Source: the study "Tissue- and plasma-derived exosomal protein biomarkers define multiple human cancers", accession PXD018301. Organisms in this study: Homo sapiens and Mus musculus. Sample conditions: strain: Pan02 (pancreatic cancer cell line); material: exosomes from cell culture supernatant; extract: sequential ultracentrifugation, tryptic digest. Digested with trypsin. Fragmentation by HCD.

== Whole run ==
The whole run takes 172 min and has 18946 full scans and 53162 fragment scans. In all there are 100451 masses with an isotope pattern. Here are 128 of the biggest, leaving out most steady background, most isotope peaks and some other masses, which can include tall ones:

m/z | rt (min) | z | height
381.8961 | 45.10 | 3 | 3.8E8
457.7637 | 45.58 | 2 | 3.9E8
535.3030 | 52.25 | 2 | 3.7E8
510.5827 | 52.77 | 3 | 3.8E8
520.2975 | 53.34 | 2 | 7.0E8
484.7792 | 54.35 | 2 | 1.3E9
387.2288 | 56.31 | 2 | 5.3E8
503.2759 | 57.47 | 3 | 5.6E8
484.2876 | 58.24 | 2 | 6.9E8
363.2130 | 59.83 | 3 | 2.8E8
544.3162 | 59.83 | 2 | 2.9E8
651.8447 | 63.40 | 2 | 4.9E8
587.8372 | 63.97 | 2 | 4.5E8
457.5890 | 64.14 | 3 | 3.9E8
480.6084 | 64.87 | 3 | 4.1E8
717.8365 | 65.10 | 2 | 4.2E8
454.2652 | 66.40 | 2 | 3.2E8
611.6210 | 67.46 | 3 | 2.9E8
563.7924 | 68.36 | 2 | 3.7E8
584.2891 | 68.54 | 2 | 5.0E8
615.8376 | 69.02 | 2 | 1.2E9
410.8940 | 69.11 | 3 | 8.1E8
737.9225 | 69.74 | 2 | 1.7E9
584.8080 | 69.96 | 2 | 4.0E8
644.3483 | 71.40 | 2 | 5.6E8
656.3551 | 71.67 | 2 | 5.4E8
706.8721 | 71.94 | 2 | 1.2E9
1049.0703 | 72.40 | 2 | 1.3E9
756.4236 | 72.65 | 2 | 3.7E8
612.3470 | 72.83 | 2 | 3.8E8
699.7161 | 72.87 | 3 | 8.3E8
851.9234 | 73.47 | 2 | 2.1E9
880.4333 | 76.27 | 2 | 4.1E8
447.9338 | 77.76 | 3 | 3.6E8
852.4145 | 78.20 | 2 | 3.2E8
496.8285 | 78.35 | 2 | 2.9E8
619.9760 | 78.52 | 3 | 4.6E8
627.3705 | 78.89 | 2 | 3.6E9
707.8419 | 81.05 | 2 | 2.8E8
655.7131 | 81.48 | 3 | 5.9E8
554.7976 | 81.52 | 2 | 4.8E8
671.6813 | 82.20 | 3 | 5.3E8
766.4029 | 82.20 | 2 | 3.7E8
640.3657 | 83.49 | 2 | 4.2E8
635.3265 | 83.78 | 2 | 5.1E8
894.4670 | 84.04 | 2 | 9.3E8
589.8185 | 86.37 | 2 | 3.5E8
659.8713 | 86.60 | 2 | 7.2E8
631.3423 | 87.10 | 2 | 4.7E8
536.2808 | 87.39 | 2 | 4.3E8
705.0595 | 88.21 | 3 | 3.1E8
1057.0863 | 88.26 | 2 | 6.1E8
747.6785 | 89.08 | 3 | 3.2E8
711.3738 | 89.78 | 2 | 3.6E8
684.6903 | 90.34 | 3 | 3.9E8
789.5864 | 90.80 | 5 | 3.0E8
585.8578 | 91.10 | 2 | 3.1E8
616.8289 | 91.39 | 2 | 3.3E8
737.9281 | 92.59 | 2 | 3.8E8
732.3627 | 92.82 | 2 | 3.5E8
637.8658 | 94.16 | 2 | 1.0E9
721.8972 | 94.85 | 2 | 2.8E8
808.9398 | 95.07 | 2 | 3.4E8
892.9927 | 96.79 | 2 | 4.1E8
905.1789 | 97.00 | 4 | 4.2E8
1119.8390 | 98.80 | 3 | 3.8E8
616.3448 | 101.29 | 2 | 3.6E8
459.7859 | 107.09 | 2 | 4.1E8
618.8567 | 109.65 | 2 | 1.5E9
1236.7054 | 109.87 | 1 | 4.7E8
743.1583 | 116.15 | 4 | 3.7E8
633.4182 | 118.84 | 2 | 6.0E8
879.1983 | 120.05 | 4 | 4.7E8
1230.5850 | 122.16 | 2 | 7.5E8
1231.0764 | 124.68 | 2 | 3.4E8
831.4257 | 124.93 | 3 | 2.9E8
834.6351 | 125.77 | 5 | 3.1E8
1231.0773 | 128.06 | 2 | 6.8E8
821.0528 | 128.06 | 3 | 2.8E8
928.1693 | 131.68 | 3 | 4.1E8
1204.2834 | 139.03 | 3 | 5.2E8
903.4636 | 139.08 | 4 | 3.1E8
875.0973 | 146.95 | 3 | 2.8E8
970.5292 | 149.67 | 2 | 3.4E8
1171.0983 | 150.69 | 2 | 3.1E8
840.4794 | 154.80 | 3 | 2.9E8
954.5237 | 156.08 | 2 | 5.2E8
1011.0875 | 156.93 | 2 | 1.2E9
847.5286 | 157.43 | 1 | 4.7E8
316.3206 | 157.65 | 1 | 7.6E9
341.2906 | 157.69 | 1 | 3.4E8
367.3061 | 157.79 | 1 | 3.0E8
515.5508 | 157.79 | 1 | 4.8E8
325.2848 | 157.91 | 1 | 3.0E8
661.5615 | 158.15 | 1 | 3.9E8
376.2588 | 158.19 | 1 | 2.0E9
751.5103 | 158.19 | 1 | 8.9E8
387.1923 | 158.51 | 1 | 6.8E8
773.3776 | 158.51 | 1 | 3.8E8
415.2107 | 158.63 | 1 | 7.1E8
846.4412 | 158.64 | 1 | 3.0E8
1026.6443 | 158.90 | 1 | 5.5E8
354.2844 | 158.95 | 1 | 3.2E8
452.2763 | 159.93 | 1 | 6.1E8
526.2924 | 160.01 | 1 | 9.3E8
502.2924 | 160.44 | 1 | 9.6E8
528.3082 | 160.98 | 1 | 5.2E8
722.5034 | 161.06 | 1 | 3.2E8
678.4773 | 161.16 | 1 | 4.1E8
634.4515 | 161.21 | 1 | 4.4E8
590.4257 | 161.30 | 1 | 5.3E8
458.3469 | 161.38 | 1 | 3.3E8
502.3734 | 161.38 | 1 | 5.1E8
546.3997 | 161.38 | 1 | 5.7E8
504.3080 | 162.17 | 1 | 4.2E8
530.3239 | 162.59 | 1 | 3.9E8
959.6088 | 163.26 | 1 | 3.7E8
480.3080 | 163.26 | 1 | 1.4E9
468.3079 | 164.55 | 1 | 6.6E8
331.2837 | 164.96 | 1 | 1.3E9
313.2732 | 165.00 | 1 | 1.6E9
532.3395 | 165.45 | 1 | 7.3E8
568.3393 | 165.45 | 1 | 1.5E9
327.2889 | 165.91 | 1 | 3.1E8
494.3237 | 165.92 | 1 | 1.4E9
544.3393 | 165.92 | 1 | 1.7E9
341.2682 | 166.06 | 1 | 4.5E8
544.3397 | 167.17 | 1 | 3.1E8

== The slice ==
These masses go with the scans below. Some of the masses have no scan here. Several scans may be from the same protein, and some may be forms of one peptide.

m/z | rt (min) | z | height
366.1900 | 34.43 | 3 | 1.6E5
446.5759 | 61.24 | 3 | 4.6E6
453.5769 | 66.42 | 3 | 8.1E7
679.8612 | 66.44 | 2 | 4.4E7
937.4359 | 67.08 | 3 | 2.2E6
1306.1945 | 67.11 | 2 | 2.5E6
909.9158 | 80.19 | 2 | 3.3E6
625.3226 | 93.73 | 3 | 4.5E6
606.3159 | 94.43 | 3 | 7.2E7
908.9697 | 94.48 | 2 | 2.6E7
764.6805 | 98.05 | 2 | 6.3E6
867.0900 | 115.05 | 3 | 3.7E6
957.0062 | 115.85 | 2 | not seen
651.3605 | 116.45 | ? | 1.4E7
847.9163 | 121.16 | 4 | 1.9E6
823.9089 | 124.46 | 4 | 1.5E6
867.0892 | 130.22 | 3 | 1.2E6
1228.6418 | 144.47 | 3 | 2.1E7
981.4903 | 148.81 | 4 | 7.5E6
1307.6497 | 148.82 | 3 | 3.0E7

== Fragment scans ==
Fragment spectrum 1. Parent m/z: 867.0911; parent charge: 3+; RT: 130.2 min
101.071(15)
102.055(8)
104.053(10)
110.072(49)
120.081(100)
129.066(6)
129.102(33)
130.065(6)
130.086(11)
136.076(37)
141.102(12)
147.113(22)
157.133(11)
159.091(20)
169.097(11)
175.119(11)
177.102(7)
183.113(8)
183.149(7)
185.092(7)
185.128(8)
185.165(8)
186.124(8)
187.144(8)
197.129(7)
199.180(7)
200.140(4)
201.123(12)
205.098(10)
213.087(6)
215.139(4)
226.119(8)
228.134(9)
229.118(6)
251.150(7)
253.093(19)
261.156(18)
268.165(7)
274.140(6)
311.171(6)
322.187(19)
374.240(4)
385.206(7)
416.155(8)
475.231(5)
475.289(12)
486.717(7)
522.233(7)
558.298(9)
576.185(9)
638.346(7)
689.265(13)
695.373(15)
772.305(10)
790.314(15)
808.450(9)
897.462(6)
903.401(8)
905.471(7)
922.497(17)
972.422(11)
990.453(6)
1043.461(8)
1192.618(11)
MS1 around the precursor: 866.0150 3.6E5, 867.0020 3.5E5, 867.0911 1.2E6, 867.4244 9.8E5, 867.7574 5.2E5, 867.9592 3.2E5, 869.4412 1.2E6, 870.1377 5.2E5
Candidate sequences:
1. DHYC[Carbamidomethyl]ITLSAAAGFGNVNLGYTLNK - high
Matched peaks:
101.071 int. AG-CO
110.072 Imm-H
120.081 Imm-F
129.066 int. AG
129.102 y1-H2O
130.086 y1-NH3
136.076 Imm-Y
147.113 y1
177.102 int. GF-CO
183.113 int. LS-H2O
187.144 int. IT-CO
197.129 int. IT-H2O
200.140 int. NL-CO
201.123 int. LS
205.098 int. GF
215.139 int. IT
228.134 int. NL
253.093 b2
261.156 y2
311.171 y5-NH3 2+
374.240 y3
416.155 b3
475.289 y4
486.717 b8-H2O 2+
522.233 b9-H2O 2+
576.185 b4
638.346 y5
689.265 b5
695.373 y6
772.305 b6-H2O
790.314 b6
808.450 y7
903.401 b7
905.471 y18 2+
922.497 y8
972.422 b8-H2O
990.453 b8
1043.461 b9-H2O
1192.618 y11

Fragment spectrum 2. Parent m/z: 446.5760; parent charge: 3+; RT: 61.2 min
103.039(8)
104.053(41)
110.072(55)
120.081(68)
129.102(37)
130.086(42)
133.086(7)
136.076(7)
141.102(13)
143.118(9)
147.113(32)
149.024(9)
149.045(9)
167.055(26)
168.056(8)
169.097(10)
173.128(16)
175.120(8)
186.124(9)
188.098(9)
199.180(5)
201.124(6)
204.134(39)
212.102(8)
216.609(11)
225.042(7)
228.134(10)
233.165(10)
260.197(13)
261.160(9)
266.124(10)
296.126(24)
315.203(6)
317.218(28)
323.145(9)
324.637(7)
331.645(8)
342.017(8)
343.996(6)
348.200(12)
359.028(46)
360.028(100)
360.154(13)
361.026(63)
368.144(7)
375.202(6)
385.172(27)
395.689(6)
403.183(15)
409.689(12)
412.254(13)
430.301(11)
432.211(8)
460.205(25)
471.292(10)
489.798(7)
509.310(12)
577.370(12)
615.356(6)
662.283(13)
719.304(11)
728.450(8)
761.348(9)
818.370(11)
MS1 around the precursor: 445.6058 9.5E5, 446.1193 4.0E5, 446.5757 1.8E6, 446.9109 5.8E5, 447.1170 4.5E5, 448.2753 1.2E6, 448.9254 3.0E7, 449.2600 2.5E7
Candidate sequences: no confident match

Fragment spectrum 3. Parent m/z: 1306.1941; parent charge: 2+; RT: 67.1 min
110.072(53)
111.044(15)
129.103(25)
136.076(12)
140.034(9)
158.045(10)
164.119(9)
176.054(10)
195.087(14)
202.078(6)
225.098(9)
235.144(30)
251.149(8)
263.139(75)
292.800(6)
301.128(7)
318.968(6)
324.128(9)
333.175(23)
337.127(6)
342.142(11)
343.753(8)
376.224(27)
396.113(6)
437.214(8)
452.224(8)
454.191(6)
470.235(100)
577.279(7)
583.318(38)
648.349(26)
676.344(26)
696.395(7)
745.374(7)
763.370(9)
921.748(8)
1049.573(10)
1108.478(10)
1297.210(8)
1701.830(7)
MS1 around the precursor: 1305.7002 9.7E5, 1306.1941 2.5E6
Candidate sequences:
1. VYIYHSSSGGLLRQPQQIIHGEK as its M+1 isotope - fairly high
Matched peaks:
110.072 Imm-H
129.103 y1-H2O
136.076 Imm-Y
195.087 int. HG
225.098 int. HS
235.144 a2
251.149 int. IH
263.139 b2
301.128 int. YH
324.128 int. HGE
333.175 y3
376.224 b3
437.214 int. IHGE
452.224 y4-H2O
470.235 y4
577.279 int. YIYH
583.318 y5
648.349 a5
676.344 b5
696.395 y6
745.374 b6-H2O
763.370 b6
1049.573 y9

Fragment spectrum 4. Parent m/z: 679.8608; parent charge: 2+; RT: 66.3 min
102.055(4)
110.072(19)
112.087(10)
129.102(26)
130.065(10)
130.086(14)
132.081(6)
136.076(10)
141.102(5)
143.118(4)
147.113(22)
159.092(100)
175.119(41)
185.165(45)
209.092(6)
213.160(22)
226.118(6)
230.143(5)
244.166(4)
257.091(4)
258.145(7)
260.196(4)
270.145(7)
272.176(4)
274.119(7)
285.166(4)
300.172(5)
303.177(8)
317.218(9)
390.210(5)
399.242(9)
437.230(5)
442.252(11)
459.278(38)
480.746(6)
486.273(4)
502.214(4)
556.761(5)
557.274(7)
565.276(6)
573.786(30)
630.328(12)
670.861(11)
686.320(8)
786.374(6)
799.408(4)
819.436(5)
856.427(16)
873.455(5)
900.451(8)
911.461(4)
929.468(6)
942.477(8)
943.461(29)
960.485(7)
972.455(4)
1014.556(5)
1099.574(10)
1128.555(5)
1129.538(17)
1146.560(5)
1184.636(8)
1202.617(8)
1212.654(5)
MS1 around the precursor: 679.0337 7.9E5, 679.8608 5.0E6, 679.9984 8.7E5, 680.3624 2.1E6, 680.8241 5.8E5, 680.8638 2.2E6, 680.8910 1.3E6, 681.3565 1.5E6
Candidate sequences:
1. VLWSGLEDQRR - high
Matched peaks:
102.055 Imm-E
112.087 Imm-R-NH3
159.092 Imm-W
175.119 y1
185.165 a2
213.160 b2
258.145 int. SGL
272.176 int. LW-CO
274.119 int. WS
285.166 int. QR
300.172 int. LW
399.242 b3
437.230 y7 2+
442.252 y3-NH3
459.278 y3
480.746 y8 2+
486.273 b4
557.274 y4-NH3
565.276 y9-NH3 2+
573.786 y9 2+
630.328 y10 2+
670.861 parent-H2O 2+
686.320 y5-NH3
799.408 y6-NH3
856.427 y7-NH3
873.455 y7
900.451 b8
942.477 y8-H2O
943.461 y8-NH3
960.485 y8
1128.555 y9-H2O
1129.538 y9-NH3
1146.560 y9

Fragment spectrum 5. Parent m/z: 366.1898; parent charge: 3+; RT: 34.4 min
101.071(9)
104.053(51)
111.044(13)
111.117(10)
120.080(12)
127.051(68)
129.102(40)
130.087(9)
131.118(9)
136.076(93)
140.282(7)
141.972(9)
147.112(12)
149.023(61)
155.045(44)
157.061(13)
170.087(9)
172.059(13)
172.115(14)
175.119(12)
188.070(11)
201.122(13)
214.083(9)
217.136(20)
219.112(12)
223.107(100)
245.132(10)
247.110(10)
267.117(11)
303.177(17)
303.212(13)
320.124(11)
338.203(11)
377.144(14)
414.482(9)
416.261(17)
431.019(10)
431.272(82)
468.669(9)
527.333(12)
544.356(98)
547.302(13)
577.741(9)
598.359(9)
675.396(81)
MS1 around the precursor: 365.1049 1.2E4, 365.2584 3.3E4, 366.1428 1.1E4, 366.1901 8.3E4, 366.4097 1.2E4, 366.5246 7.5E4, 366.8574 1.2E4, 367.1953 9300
Candidate sequences:
1. GNSYMIQRK - high
Matched peaks:
101.071 Imm-Q
104.053 Imm-M
129.102 y1-H2O
130.087 y1-NH3
136.076 Imm-Y
147.112 y1
155.045 b2-NH3
217.136 int. MI-CO
245.132 int. MI
303.212 y2
338.203 y5 2+
431.272 y3
527.333 y4-NH3
544.356 y4
675.396 y5

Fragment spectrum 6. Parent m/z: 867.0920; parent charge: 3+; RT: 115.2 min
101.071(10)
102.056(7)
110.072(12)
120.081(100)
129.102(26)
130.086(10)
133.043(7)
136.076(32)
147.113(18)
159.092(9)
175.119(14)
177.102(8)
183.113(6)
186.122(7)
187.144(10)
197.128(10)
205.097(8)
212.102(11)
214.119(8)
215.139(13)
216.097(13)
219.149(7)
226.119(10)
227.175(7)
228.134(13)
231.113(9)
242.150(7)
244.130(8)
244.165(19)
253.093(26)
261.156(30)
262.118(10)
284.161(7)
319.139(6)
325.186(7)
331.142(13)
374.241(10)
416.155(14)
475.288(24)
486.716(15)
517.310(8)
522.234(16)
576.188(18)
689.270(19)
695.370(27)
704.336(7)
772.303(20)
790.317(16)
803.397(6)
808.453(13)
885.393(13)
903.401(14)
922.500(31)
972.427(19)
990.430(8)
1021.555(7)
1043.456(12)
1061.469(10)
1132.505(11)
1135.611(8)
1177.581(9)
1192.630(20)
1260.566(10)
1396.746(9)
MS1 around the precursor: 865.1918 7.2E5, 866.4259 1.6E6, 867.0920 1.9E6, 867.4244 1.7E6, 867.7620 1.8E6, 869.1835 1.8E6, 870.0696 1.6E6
The same precursor as scan 1, but 15 min earlier. The peaks in common include scan 1's y1, y2, y3, y4, y6, y7, y8 and y11.
Candidate sequences:
1. DHYC[Carbamidomethyl]ITLSAAAGFGNVNLGYTLNK - high
Matched peaks:
110.072 Imm-H
120.081 Imm-F
129.102 y1-H2O
130.086 y1-NH3
133.043 Imm-C(cam)
136.076 Imm-Y
147.113 y1
177.102 int. GF-CO
186.122 int. NV-CO
187.144 int. IT-CO
197.128 int. IT-H2O
205.097 int. GF
214.119 int. NV
215.139 int. IT
228.134 int. NL
244.130 y2-NH3
253.093 b2
261.156 y2
262.118 int. GFG
319.139 int. FGN
374.241 y3
416.155 b3
475.288 y4
486.716 b8-H2O 2+
522.234 b9-H2O 2+
576.188 b4
689.270 b5
695.370 y6
772.303 b6-H2O
790.317 b6
808.453 y7
885.393 b7-H2O
903.401 b7
922.500 y8
972.427 b8-H2O
990.430 b8
1021.555 y9
1043.456 b9-H2O
1061.469 b9
1132.505 b10
1135.611 y10
1192.630 y11
1260.566 b12

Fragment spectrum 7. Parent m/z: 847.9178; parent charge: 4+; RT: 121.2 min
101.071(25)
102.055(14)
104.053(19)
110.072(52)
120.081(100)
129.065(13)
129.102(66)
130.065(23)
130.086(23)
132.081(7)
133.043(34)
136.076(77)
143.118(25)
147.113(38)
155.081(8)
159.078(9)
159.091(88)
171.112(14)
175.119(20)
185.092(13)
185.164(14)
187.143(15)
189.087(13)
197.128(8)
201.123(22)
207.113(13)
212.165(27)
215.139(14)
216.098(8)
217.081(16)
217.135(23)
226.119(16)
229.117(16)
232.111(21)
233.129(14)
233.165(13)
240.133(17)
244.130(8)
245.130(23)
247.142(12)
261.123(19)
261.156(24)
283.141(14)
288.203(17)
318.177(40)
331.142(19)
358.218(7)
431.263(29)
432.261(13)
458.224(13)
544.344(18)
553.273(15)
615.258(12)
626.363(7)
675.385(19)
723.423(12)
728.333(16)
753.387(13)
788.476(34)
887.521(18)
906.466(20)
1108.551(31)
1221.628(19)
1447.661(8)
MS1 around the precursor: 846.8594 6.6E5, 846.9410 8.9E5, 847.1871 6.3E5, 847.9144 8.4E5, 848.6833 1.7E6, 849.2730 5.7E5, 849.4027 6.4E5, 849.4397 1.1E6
Candidate sequences:
1. DTFNHLTTWLEDARQHSNSNMVIMLIGNK as its M+3 isotope - fairly high
Matched peaks:
101.071 Imm-Q
102.055 Imm-E
104.053 Imm-M
110.072 Imm-H
120.081 Imm-F
129.102 y1-H2O
130.086 y1-NH3
147.113 y1
159.091 Imm-W
189.087 a2
217.081 b2
244.130 y2-NH3
261.156 y2
318.177 y3
358.218 int. IML
431.263 y4
544.344 y5
615.258 b5
675.385 y6
728.333 b6
788.476 y7
887.521 y8

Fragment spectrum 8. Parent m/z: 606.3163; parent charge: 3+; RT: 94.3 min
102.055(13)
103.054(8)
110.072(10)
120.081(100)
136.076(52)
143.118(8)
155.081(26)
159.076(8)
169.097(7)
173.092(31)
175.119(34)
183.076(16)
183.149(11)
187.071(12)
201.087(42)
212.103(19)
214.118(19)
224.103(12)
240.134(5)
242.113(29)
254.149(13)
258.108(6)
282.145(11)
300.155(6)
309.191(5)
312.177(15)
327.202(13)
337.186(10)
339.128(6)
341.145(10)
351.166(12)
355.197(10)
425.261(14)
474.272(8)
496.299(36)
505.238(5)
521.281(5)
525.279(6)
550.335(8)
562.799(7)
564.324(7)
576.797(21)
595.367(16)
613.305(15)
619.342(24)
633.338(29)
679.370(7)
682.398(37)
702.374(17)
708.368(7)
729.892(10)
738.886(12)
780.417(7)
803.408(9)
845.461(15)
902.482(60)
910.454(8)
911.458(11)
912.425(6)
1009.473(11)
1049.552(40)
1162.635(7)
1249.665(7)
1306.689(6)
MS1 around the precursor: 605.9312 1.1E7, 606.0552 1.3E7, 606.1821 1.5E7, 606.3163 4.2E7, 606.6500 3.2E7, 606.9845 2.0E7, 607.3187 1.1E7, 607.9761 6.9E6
Candidate sequences:
1. EAVNPGSLFGYSVALHR - high
Matched peaks:
102.055 a1
110.072 Imm-H
120.081 Imm-F
136.076 Imm-Y
155.081 int. PG
173.092 a2
175.119 y1
183.076 b2-H2O
201.087 b2
212.103 int. NP
214.118 int. VN
224.103 int. PGS-H2O
242.113 int. PGS
282.145 b3-H2O
300.155 b3
312.177 y2
355.197 int. PGSL
425.261 y3
496.299 y4
525.279 y9 2+
595.367 y5
682.398 y6
702.374 y13 2+
845.461 y7
902.482 y8
1049.552 y9
1162.635 y10
1249.665 y11
1306.689 y12

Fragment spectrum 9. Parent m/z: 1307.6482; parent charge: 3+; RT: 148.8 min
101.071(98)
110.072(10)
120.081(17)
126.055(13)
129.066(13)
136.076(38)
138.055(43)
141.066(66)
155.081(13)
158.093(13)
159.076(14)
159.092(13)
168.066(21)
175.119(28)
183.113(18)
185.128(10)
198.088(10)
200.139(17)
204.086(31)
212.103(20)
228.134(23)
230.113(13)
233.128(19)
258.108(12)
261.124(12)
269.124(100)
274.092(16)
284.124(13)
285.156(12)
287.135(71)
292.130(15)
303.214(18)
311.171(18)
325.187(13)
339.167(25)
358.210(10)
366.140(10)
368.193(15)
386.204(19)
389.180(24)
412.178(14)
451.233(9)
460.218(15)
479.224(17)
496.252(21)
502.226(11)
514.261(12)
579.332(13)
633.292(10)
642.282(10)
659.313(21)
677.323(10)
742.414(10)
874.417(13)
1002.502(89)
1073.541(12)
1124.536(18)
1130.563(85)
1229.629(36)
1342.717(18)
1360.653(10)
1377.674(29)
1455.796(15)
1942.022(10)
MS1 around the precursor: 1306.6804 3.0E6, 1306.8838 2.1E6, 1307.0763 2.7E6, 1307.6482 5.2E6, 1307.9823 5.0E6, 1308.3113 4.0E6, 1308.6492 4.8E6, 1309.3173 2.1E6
Candidate sequences:
1. GTQVGAYFGSAIALADLNNDGWQDLLVGAPYYFERK as its M+1 isotope - fairly high
Matched peaks:
101.071 Imm-Q
120.081 Imm-F
129.066 int. GA
136.076 Imm-Y
141.066 b2-H2O
159.076 b2
159.092 Imm-W
185.128 int. AI
200.139 int. QV-CO
212.103 int. TQ-H2O
228.134 int. QV
230.113 int. TQ
233.128 int. PY-CO
261.124 int. PY
269.124 b3-H2O
285.156 int. QVG
287.135 b3
292.130 int. GAY
303.214 y2
325.187 int. VGAP
358.210 a4
368.193 b4-H2O
386.204 b4
389.180 int. GAPY
496.252 b6-H2O
514.261 b6
659.313 b7-H2O
677.323 b7
1002.502 y7
1073.541 y8
1130.563 y9
1229.629 y10
1342.717 y11
1455.796 y12

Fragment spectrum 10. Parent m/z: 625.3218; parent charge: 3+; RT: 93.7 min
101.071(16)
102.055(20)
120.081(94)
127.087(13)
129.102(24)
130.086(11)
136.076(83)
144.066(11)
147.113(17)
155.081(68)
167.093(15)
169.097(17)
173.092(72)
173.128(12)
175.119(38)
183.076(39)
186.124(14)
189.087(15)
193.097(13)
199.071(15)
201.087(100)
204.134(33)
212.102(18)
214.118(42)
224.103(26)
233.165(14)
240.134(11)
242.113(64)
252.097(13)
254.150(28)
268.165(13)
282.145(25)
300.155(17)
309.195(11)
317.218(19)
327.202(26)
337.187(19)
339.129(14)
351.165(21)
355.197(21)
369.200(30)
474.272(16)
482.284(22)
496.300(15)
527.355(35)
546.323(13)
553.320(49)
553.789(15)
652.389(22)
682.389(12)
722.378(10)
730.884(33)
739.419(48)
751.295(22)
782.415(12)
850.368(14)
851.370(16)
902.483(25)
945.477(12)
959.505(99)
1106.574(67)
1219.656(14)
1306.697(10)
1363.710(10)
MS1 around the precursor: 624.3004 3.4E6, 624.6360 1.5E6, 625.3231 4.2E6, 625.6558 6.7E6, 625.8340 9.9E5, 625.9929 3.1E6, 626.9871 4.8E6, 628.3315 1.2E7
Compared with scan 8, the neutral mass is about 57.02 Da heavier. Recurring here: scan 8's b2, b3 and y1. Shifted by that mass: that scan's y2 to 369.200, y3 to 482.284, y4 to 553.320, y5 to 652.389, y6 to 739.419.
Candidate sequences:
1. EAVNPGSLFGYSVALH[Carbamidomethyl]R - fairly high
Matched peaks:
102.055 a1
120.081 Imm-F
127.087 int. PG-CO
136.076 Imm-Y
155.081 int. PG
173.092 a2
175.119 y1
183.076 b2-H2O
186.124 int. VN-CO
201.087 b2
212.102 int. NP
214.118 int. VN
224.103 int. PGS-H2O
242.113 int. PGS
282.145 b3-H2O
300.155 b3
355.197 int. PGSL
369.200 y2
482.284 y3
553.320 y4
553.789 y9 2+
652.389 y5
722.378 y13-NH3 2+
730.884 y13 2+
739.419 y6
902.483 y7
959.505 y8
1106.574 y9
1219.656 y10
1306.697 y11
1363.710 y12

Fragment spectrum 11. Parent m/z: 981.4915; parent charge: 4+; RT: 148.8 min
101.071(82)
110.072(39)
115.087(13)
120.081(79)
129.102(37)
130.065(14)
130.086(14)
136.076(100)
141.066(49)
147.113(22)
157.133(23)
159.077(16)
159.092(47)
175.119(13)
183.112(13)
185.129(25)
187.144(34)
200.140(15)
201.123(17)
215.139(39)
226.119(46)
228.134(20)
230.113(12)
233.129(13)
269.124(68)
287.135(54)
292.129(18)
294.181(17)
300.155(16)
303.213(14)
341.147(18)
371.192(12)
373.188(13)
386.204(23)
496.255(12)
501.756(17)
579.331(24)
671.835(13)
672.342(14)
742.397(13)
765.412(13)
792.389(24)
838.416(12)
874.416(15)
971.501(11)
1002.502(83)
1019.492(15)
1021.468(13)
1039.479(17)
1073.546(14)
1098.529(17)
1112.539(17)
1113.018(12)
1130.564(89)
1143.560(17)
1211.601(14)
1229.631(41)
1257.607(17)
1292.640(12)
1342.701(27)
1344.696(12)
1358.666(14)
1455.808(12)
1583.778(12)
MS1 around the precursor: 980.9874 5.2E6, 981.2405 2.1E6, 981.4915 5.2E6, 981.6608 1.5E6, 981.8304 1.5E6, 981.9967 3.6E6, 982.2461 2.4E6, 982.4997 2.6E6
Candidate sequences:
1. GTQVGAYFGSAIALADLNNDGWQDLLVGAPYYFERK as its M+3 isotope - medium
2. GTQVGAYFGSAIALADLN[Deamidated]NDGWQDLLVGAPYYFERK as its M+2 isotope - very low
3. GTQVGAYFGSAIALADLNN[Deamidated]DGWQDLLVGAPYYFERK as its M+2 isotope - very low
Matched peaks (first sequence):
101.071 Imm-Q
120.081 Imm-F
129.102 y1-H2O
130.086 y1-NH3
136.076 Imm-Y
141.066 b2-H2O
147.113 y1
157.133 int. AI-CO
159.077 b2
159.092 Imm-W
185.129 int. AI
200.140 int. QV-CO
226.119 int. GAP
228.134 int. QV
230.113 int. TQ
269.124 b3-H2O
287.135 b3
292.129 int. GAY
300.155 int. LAD
303.213 y2
371.192 int. ALAD
386.204 b4
496.255 b6-H2O
501.756 y7 2+
579.331 y4
742.397 y5
838.416 y21 3+
971.501 y16 2+
1002.502 y7
1021.468 b11-H2O
1039.479 b11
1073.546 y8
1112.539 y9-H2O
1130.564 y9
1211.601 y10-H2O
1229.631 y10
1292.640 y22 2+
1342.701 y11
1455.808 y12

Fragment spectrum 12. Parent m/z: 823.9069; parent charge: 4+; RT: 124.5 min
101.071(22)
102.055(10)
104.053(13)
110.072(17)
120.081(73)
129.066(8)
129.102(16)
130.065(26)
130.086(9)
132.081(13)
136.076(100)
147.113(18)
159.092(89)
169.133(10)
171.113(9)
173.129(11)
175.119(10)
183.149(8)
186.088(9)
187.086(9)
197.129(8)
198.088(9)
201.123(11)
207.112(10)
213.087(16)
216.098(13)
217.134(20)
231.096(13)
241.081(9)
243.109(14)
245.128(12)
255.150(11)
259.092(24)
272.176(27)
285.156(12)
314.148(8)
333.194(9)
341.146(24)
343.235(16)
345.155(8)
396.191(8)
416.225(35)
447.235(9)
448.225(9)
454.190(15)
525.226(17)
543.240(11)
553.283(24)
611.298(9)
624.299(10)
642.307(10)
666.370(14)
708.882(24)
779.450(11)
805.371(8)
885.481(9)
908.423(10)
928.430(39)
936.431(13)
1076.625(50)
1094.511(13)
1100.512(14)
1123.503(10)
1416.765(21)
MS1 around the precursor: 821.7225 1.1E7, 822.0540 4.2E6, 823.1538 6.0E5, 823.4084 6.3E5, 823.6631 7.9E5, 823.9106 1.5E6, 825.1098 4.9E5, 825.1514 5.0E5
Candidate sequences:
1. EEVGGAVYVFM[Oxidation]NQAGASFPDQPSLLLHGPSR as its M+3 isotope - fairly high
Matched peaks:
101.071 Imm-Q
102.055 a1
104.053 Imm-M
110.072 Imm-H
120.081 Imm-F
129.066 int. GA
136.076 Imm-Y
171.113 int. AV
173.129 int. SL-CO
175.119 y1
186.088 int. GGA
198.088 int. GAS-H2O
201.123 int. SL
213.087 int. PD
216.098 int. GAS
217.134 int. FP-CO
231.096 a2
241.081 b2-H2O
243.109 int. NQ
245.128 int. FP
259.092 b2
285.156 int. VGGA
341.146 int. PDQ
416.225 y4
454.190 b5-H2O
525.226 b6-H2O
543.240 b6
553.283 y5
624.299 b7-H2O
642.307 b7
666.370 y6
708.882 y13 2+
779.450 y7
805.371 b8
1076.625 y10
1416.765 y13

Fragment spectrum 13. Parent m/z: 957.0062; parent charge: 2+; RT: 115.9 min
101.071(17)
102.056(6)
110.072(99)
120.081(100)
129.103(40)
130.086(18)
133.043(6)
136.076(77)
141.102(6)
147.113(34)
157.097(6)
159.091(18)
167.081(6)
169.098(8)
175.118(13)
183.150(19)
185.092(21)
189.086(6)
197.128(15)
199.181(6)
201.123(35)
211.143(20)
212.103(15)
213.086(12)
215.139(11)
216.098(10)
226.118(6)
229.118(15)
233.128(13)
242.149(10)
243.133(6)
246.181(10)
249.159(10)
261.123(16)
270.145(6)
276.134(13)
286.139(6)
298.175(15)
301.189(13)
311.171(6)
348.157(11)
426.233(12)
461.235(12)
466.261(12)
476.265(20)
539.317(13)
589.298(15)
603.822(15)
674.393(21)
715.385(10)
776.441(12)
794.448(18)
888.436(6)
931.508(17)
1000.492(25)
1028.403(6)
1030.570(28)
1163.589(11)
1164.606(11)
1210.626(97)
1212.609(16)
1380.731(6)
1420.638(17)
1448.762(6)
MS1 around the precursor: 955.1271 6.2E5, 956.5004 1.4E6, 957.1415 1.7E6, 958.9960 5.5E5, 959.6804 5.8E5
Candidate sequences:
1. YPLSAGIPLPSPQDLMGR as its M+1 isotope - fairly high
Matched peaks:
101.071 Imm-Q
136.076 Imm-Y
175.118 y1
216.098 int. SAG
233.128 a2
242.149 int. AGI
261.123 b2
298.175 int. PLS
426.233 int. PLSAG
461.235 b4
476.265 y4
539.317 int. PLSAGI
589.298 b6
1000.492 y9
1210.626 y11
1380.731 y13

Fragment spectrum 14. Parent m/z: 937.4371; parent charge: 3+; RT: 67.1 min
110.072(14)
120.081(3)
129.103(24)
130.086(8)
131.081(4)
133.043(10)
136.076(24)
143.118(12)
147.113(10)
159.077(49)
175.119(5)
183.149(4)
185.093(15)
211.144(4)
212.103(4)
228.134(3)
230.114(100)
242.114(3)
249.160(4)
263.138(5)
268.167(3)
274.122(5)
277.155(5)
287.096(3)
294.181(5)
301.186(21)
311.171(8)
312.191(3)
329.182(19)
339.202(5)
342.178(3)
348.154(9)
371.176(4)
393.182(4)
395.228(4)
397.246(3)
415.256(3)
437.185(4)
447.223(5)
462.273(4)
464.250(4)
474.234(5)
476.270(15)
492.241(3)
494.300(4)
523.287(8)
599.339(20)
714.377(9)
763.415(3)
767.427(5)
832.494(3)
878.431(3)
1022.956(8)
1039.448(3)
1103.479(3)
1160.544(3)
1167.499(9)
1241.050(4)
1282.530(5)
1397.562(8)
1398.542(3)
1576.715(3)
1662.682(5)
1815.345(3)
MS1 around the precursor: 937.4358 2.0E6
Candidate sequences:
1. TGAVYLC[Carbamidomethyl]PLTAHKDDC[Carbamidomethyl]ERMDISEK as its M+1 isotope - fairly high
Matched peaks:
110.072 Imm-H
129.103 y1-H2O
130.086 y1-NH3
131.081 a2
133.043 Imm-C(cam)
136.076 Imm-Y
147.113 y1
159.077 b2
183.149 int. PL-CO
211.144 int. PL
212.103 b3-H2O
228.134 int. GAV
230.114 b3
249.160 int. YL-CO
263.138 int. VY
274.122 int. LC[Carbamidomethyl]
277.155 int. YL
294.181 int. PLT-H2O
301.186 a4
311.171 b4-H2O
312.191 int. PLT
329.182 b4
437.185 int. YLC[Carbamidomethyl]
464.250 a5
474.234 b5-H2O
476.270 y4
492.241 b5
878.431 y7
1022.956 y17 2+
1167.499 y9
1241.050 y20 2+
1282.530 y10
1397.562 y11
1662.682 y13

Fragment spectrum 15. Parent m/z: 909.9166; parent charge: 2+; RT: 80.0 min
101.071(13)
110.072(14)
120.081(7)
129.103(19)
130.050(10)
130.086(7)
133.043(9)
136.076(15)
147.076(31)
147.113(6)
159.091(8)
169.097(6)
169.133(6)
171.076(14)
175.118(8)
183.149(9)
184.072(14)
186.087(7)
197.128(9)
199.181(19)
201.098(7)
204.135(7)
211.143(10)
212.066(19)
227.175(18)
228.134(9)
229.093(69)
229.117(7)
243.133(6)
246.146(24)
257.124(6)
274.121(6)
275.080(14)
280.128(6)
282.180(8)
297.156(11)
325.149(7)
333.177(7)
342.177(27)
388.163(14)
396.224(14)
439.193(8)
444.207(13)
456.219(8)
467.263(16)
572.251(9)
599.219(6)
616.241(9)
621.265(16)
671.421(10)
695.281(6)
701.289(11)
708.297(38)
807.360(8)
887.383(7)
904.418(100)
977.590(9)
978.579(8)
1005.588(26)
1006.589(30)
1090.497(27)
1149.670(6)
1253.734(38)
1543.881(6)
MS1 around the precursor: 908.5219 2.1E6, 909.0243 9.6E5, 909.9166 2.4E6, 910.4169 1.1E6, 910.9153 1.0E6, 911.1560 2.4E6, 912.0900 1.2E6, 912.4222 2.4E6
Candidate sequences:
1. NNINC[Carbamidomethyl]LWPVSC[Carbamidomethyl]QE[Carbamidomethyl]K - medium
Matched peaks:
101.071 Imm-Q
129.103 y1-H2O
130.086 y1-NH3
133.043 Imm-C(cam)
147.113 y1
159.091 Imm-W
169.133 int. PV-CO
197.128 int. PV
201.098 a2
212.066 b2-NH3
228.134 int. NI
229.093 b2
274.121 int. C[Carbamidomethyl]L
275.080 int. NC[Carbamidomethyl]
325.149 b3-NH3
333.177 y2
342.177 b3
388.163 int. INC[Carbamidomethyl]
439.193 b4-NH3
444.207 y3-NH3
456.219 b4
572.251 int. PVSC[Carbamidomethyl]Q
599.219 b5-NH3
621.265 y4
708.297 y5
807.360 y6
904.418 y7
1090.497 y8

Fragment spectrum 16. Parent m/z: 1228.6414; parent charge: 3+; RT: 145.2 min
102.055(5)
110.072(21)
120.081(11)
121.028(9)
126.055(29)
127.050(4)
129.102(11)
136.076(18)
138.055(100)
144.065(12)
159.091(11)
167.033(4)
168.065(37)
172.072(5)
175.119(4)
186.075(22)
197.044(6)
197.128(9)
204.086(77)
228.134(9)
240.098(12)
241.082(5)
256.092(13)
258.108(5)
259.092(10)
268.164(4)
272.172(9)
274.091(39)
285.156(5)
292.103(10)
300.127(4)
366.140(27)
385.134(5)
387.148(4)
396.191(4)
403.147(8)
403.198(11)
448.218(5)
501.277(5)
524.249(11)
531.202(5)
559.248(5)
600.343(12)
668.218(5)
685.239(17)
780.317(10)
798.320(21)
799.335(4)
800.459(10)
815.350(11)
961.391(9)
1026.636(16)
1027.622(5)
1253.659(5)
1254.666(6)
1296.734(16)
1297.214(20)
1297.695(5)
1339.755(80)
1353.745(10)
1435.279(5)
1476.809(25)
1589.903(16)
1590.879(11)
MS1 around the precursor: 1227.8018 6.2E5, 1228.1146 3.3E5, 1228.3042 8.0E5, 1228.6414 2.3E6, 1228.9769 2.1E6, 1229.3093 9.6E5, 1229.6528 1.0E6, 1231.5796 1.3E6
Candidate sequences:
1. GSEEQGNLYIGYTVQVGN[Deamidated]AILHPTDIITVVTGAPR - medium
2. GSEEQGNLYIGYTVQ[Deamidated]VGNAILHPTDIITVVTGAPR - very low
Matched peaks (first sequence):
102.055 Imm-E
110.072 Imm-H
127.050 b2-H2O
136.076 Imm-Y
175.119 y1
256.092 b3-H2O
272.172 y2
285.156 int. GNL
300.127 int. QGN
385.134 b4-H2O
387.148 int. EEQ
403.147 b4
448.218 int. GNLY
501.277 y5
531.202 b5
600.343 y6
685.239 b7-NH3
798.320 b8-NH3
800.459 y8
815.350 b8
961.391 b9-NH3
1026.636 y10
1297.214 y25 2+
1339.755 y13
1353.745 y26 2+
1435.279 y27 2+
1476.809 y14
1589.903 y15

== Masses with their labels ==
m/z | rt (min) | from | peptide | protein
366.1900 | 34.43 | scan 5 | GNSYMIQRK | Itga3
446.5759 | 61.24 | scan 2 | unassigned | -
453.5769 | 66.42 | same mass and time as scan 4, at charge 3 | VLWSGLEDQRR | Itga3
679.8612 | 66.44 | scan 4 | VLWSGLEDQRR | Itga3
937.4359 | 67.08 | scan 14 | TGAVYLC[Carbamidomethyl]PLTAHKDDC[Carbamidomethyl]ERMDISEK as its M+1 isotope | Itga3
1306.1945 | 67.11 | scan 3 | VYIYHSSSGGLLRQPQQIIHGEK as its M+1 isotope | Itga3
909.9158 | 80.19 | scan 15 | NNINC[Carbamidomethyl]LWPVSC[Carbamidomethyl]QE[Carbamidomethyl]K (uncertain) | Ly6e, if the peptide is right
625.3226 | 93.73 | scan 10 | EAVNPGSLFGYSVALH[Carbamidomethyl]R | Itga3
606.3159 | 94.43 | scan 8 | EAVNPGSLFGYSVALHR | Itga3
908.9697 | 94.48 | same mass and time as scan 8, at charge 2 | EAVNPGSLFGYSVALHR | Itga3
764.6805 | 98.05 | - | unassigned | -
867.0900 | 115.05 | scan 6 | DHYC[Carbamidomethyl]ITLSAAAGFGNVNLGYTLNK | Ly6e
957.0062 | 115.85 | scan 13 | YPLSAGIPLPSPQDLMGR as its M+1 isotope | Plcb3
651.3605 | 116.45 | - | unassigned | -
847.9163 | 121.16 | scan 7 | DTFNHLTTWLEDARQHSNSNMVIMLIGNK as its M+3 isotope | Rab2a
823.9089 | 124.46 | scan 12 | EEVGGAVYVFM[Oxidation]NQAGASFPDQPSLLLHGPSR as its M+3 isotope | Itga3
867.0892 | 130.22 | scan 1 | DHYC[Carbamidomethyl]ITLSAAAGFGNVNLGYTLNK | Ly6e
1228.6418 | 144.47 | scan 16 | GSEEQGNLYIGYTVQVGN[Deamidated]AILHPTDIITVVTGAPR (uncertain) | Itga3, if the peptide is right
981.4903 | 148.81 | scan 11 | GTQVGAYFGSAIALADLNNDGWQDLLVGAPYYFERK as its M+3 isotope (uncertain) | Itga3
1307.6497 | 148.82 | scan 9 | GTQVGAYFGSAIALADLNNDGWQDLLVGAPYYFERK as its M+1 isotope | Itga3

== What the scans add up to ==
- Scans 3, 4, 5, 8, 9, 10, 11, 12 and 14: 7 peptides of Integrin alpha-3 (Itga3, Q62470). These scans cover residues 44-60, 88-111, 147-157, 222-230, 301-367 and 400-422 of its 1053 residues. Scan 16 may belong here too.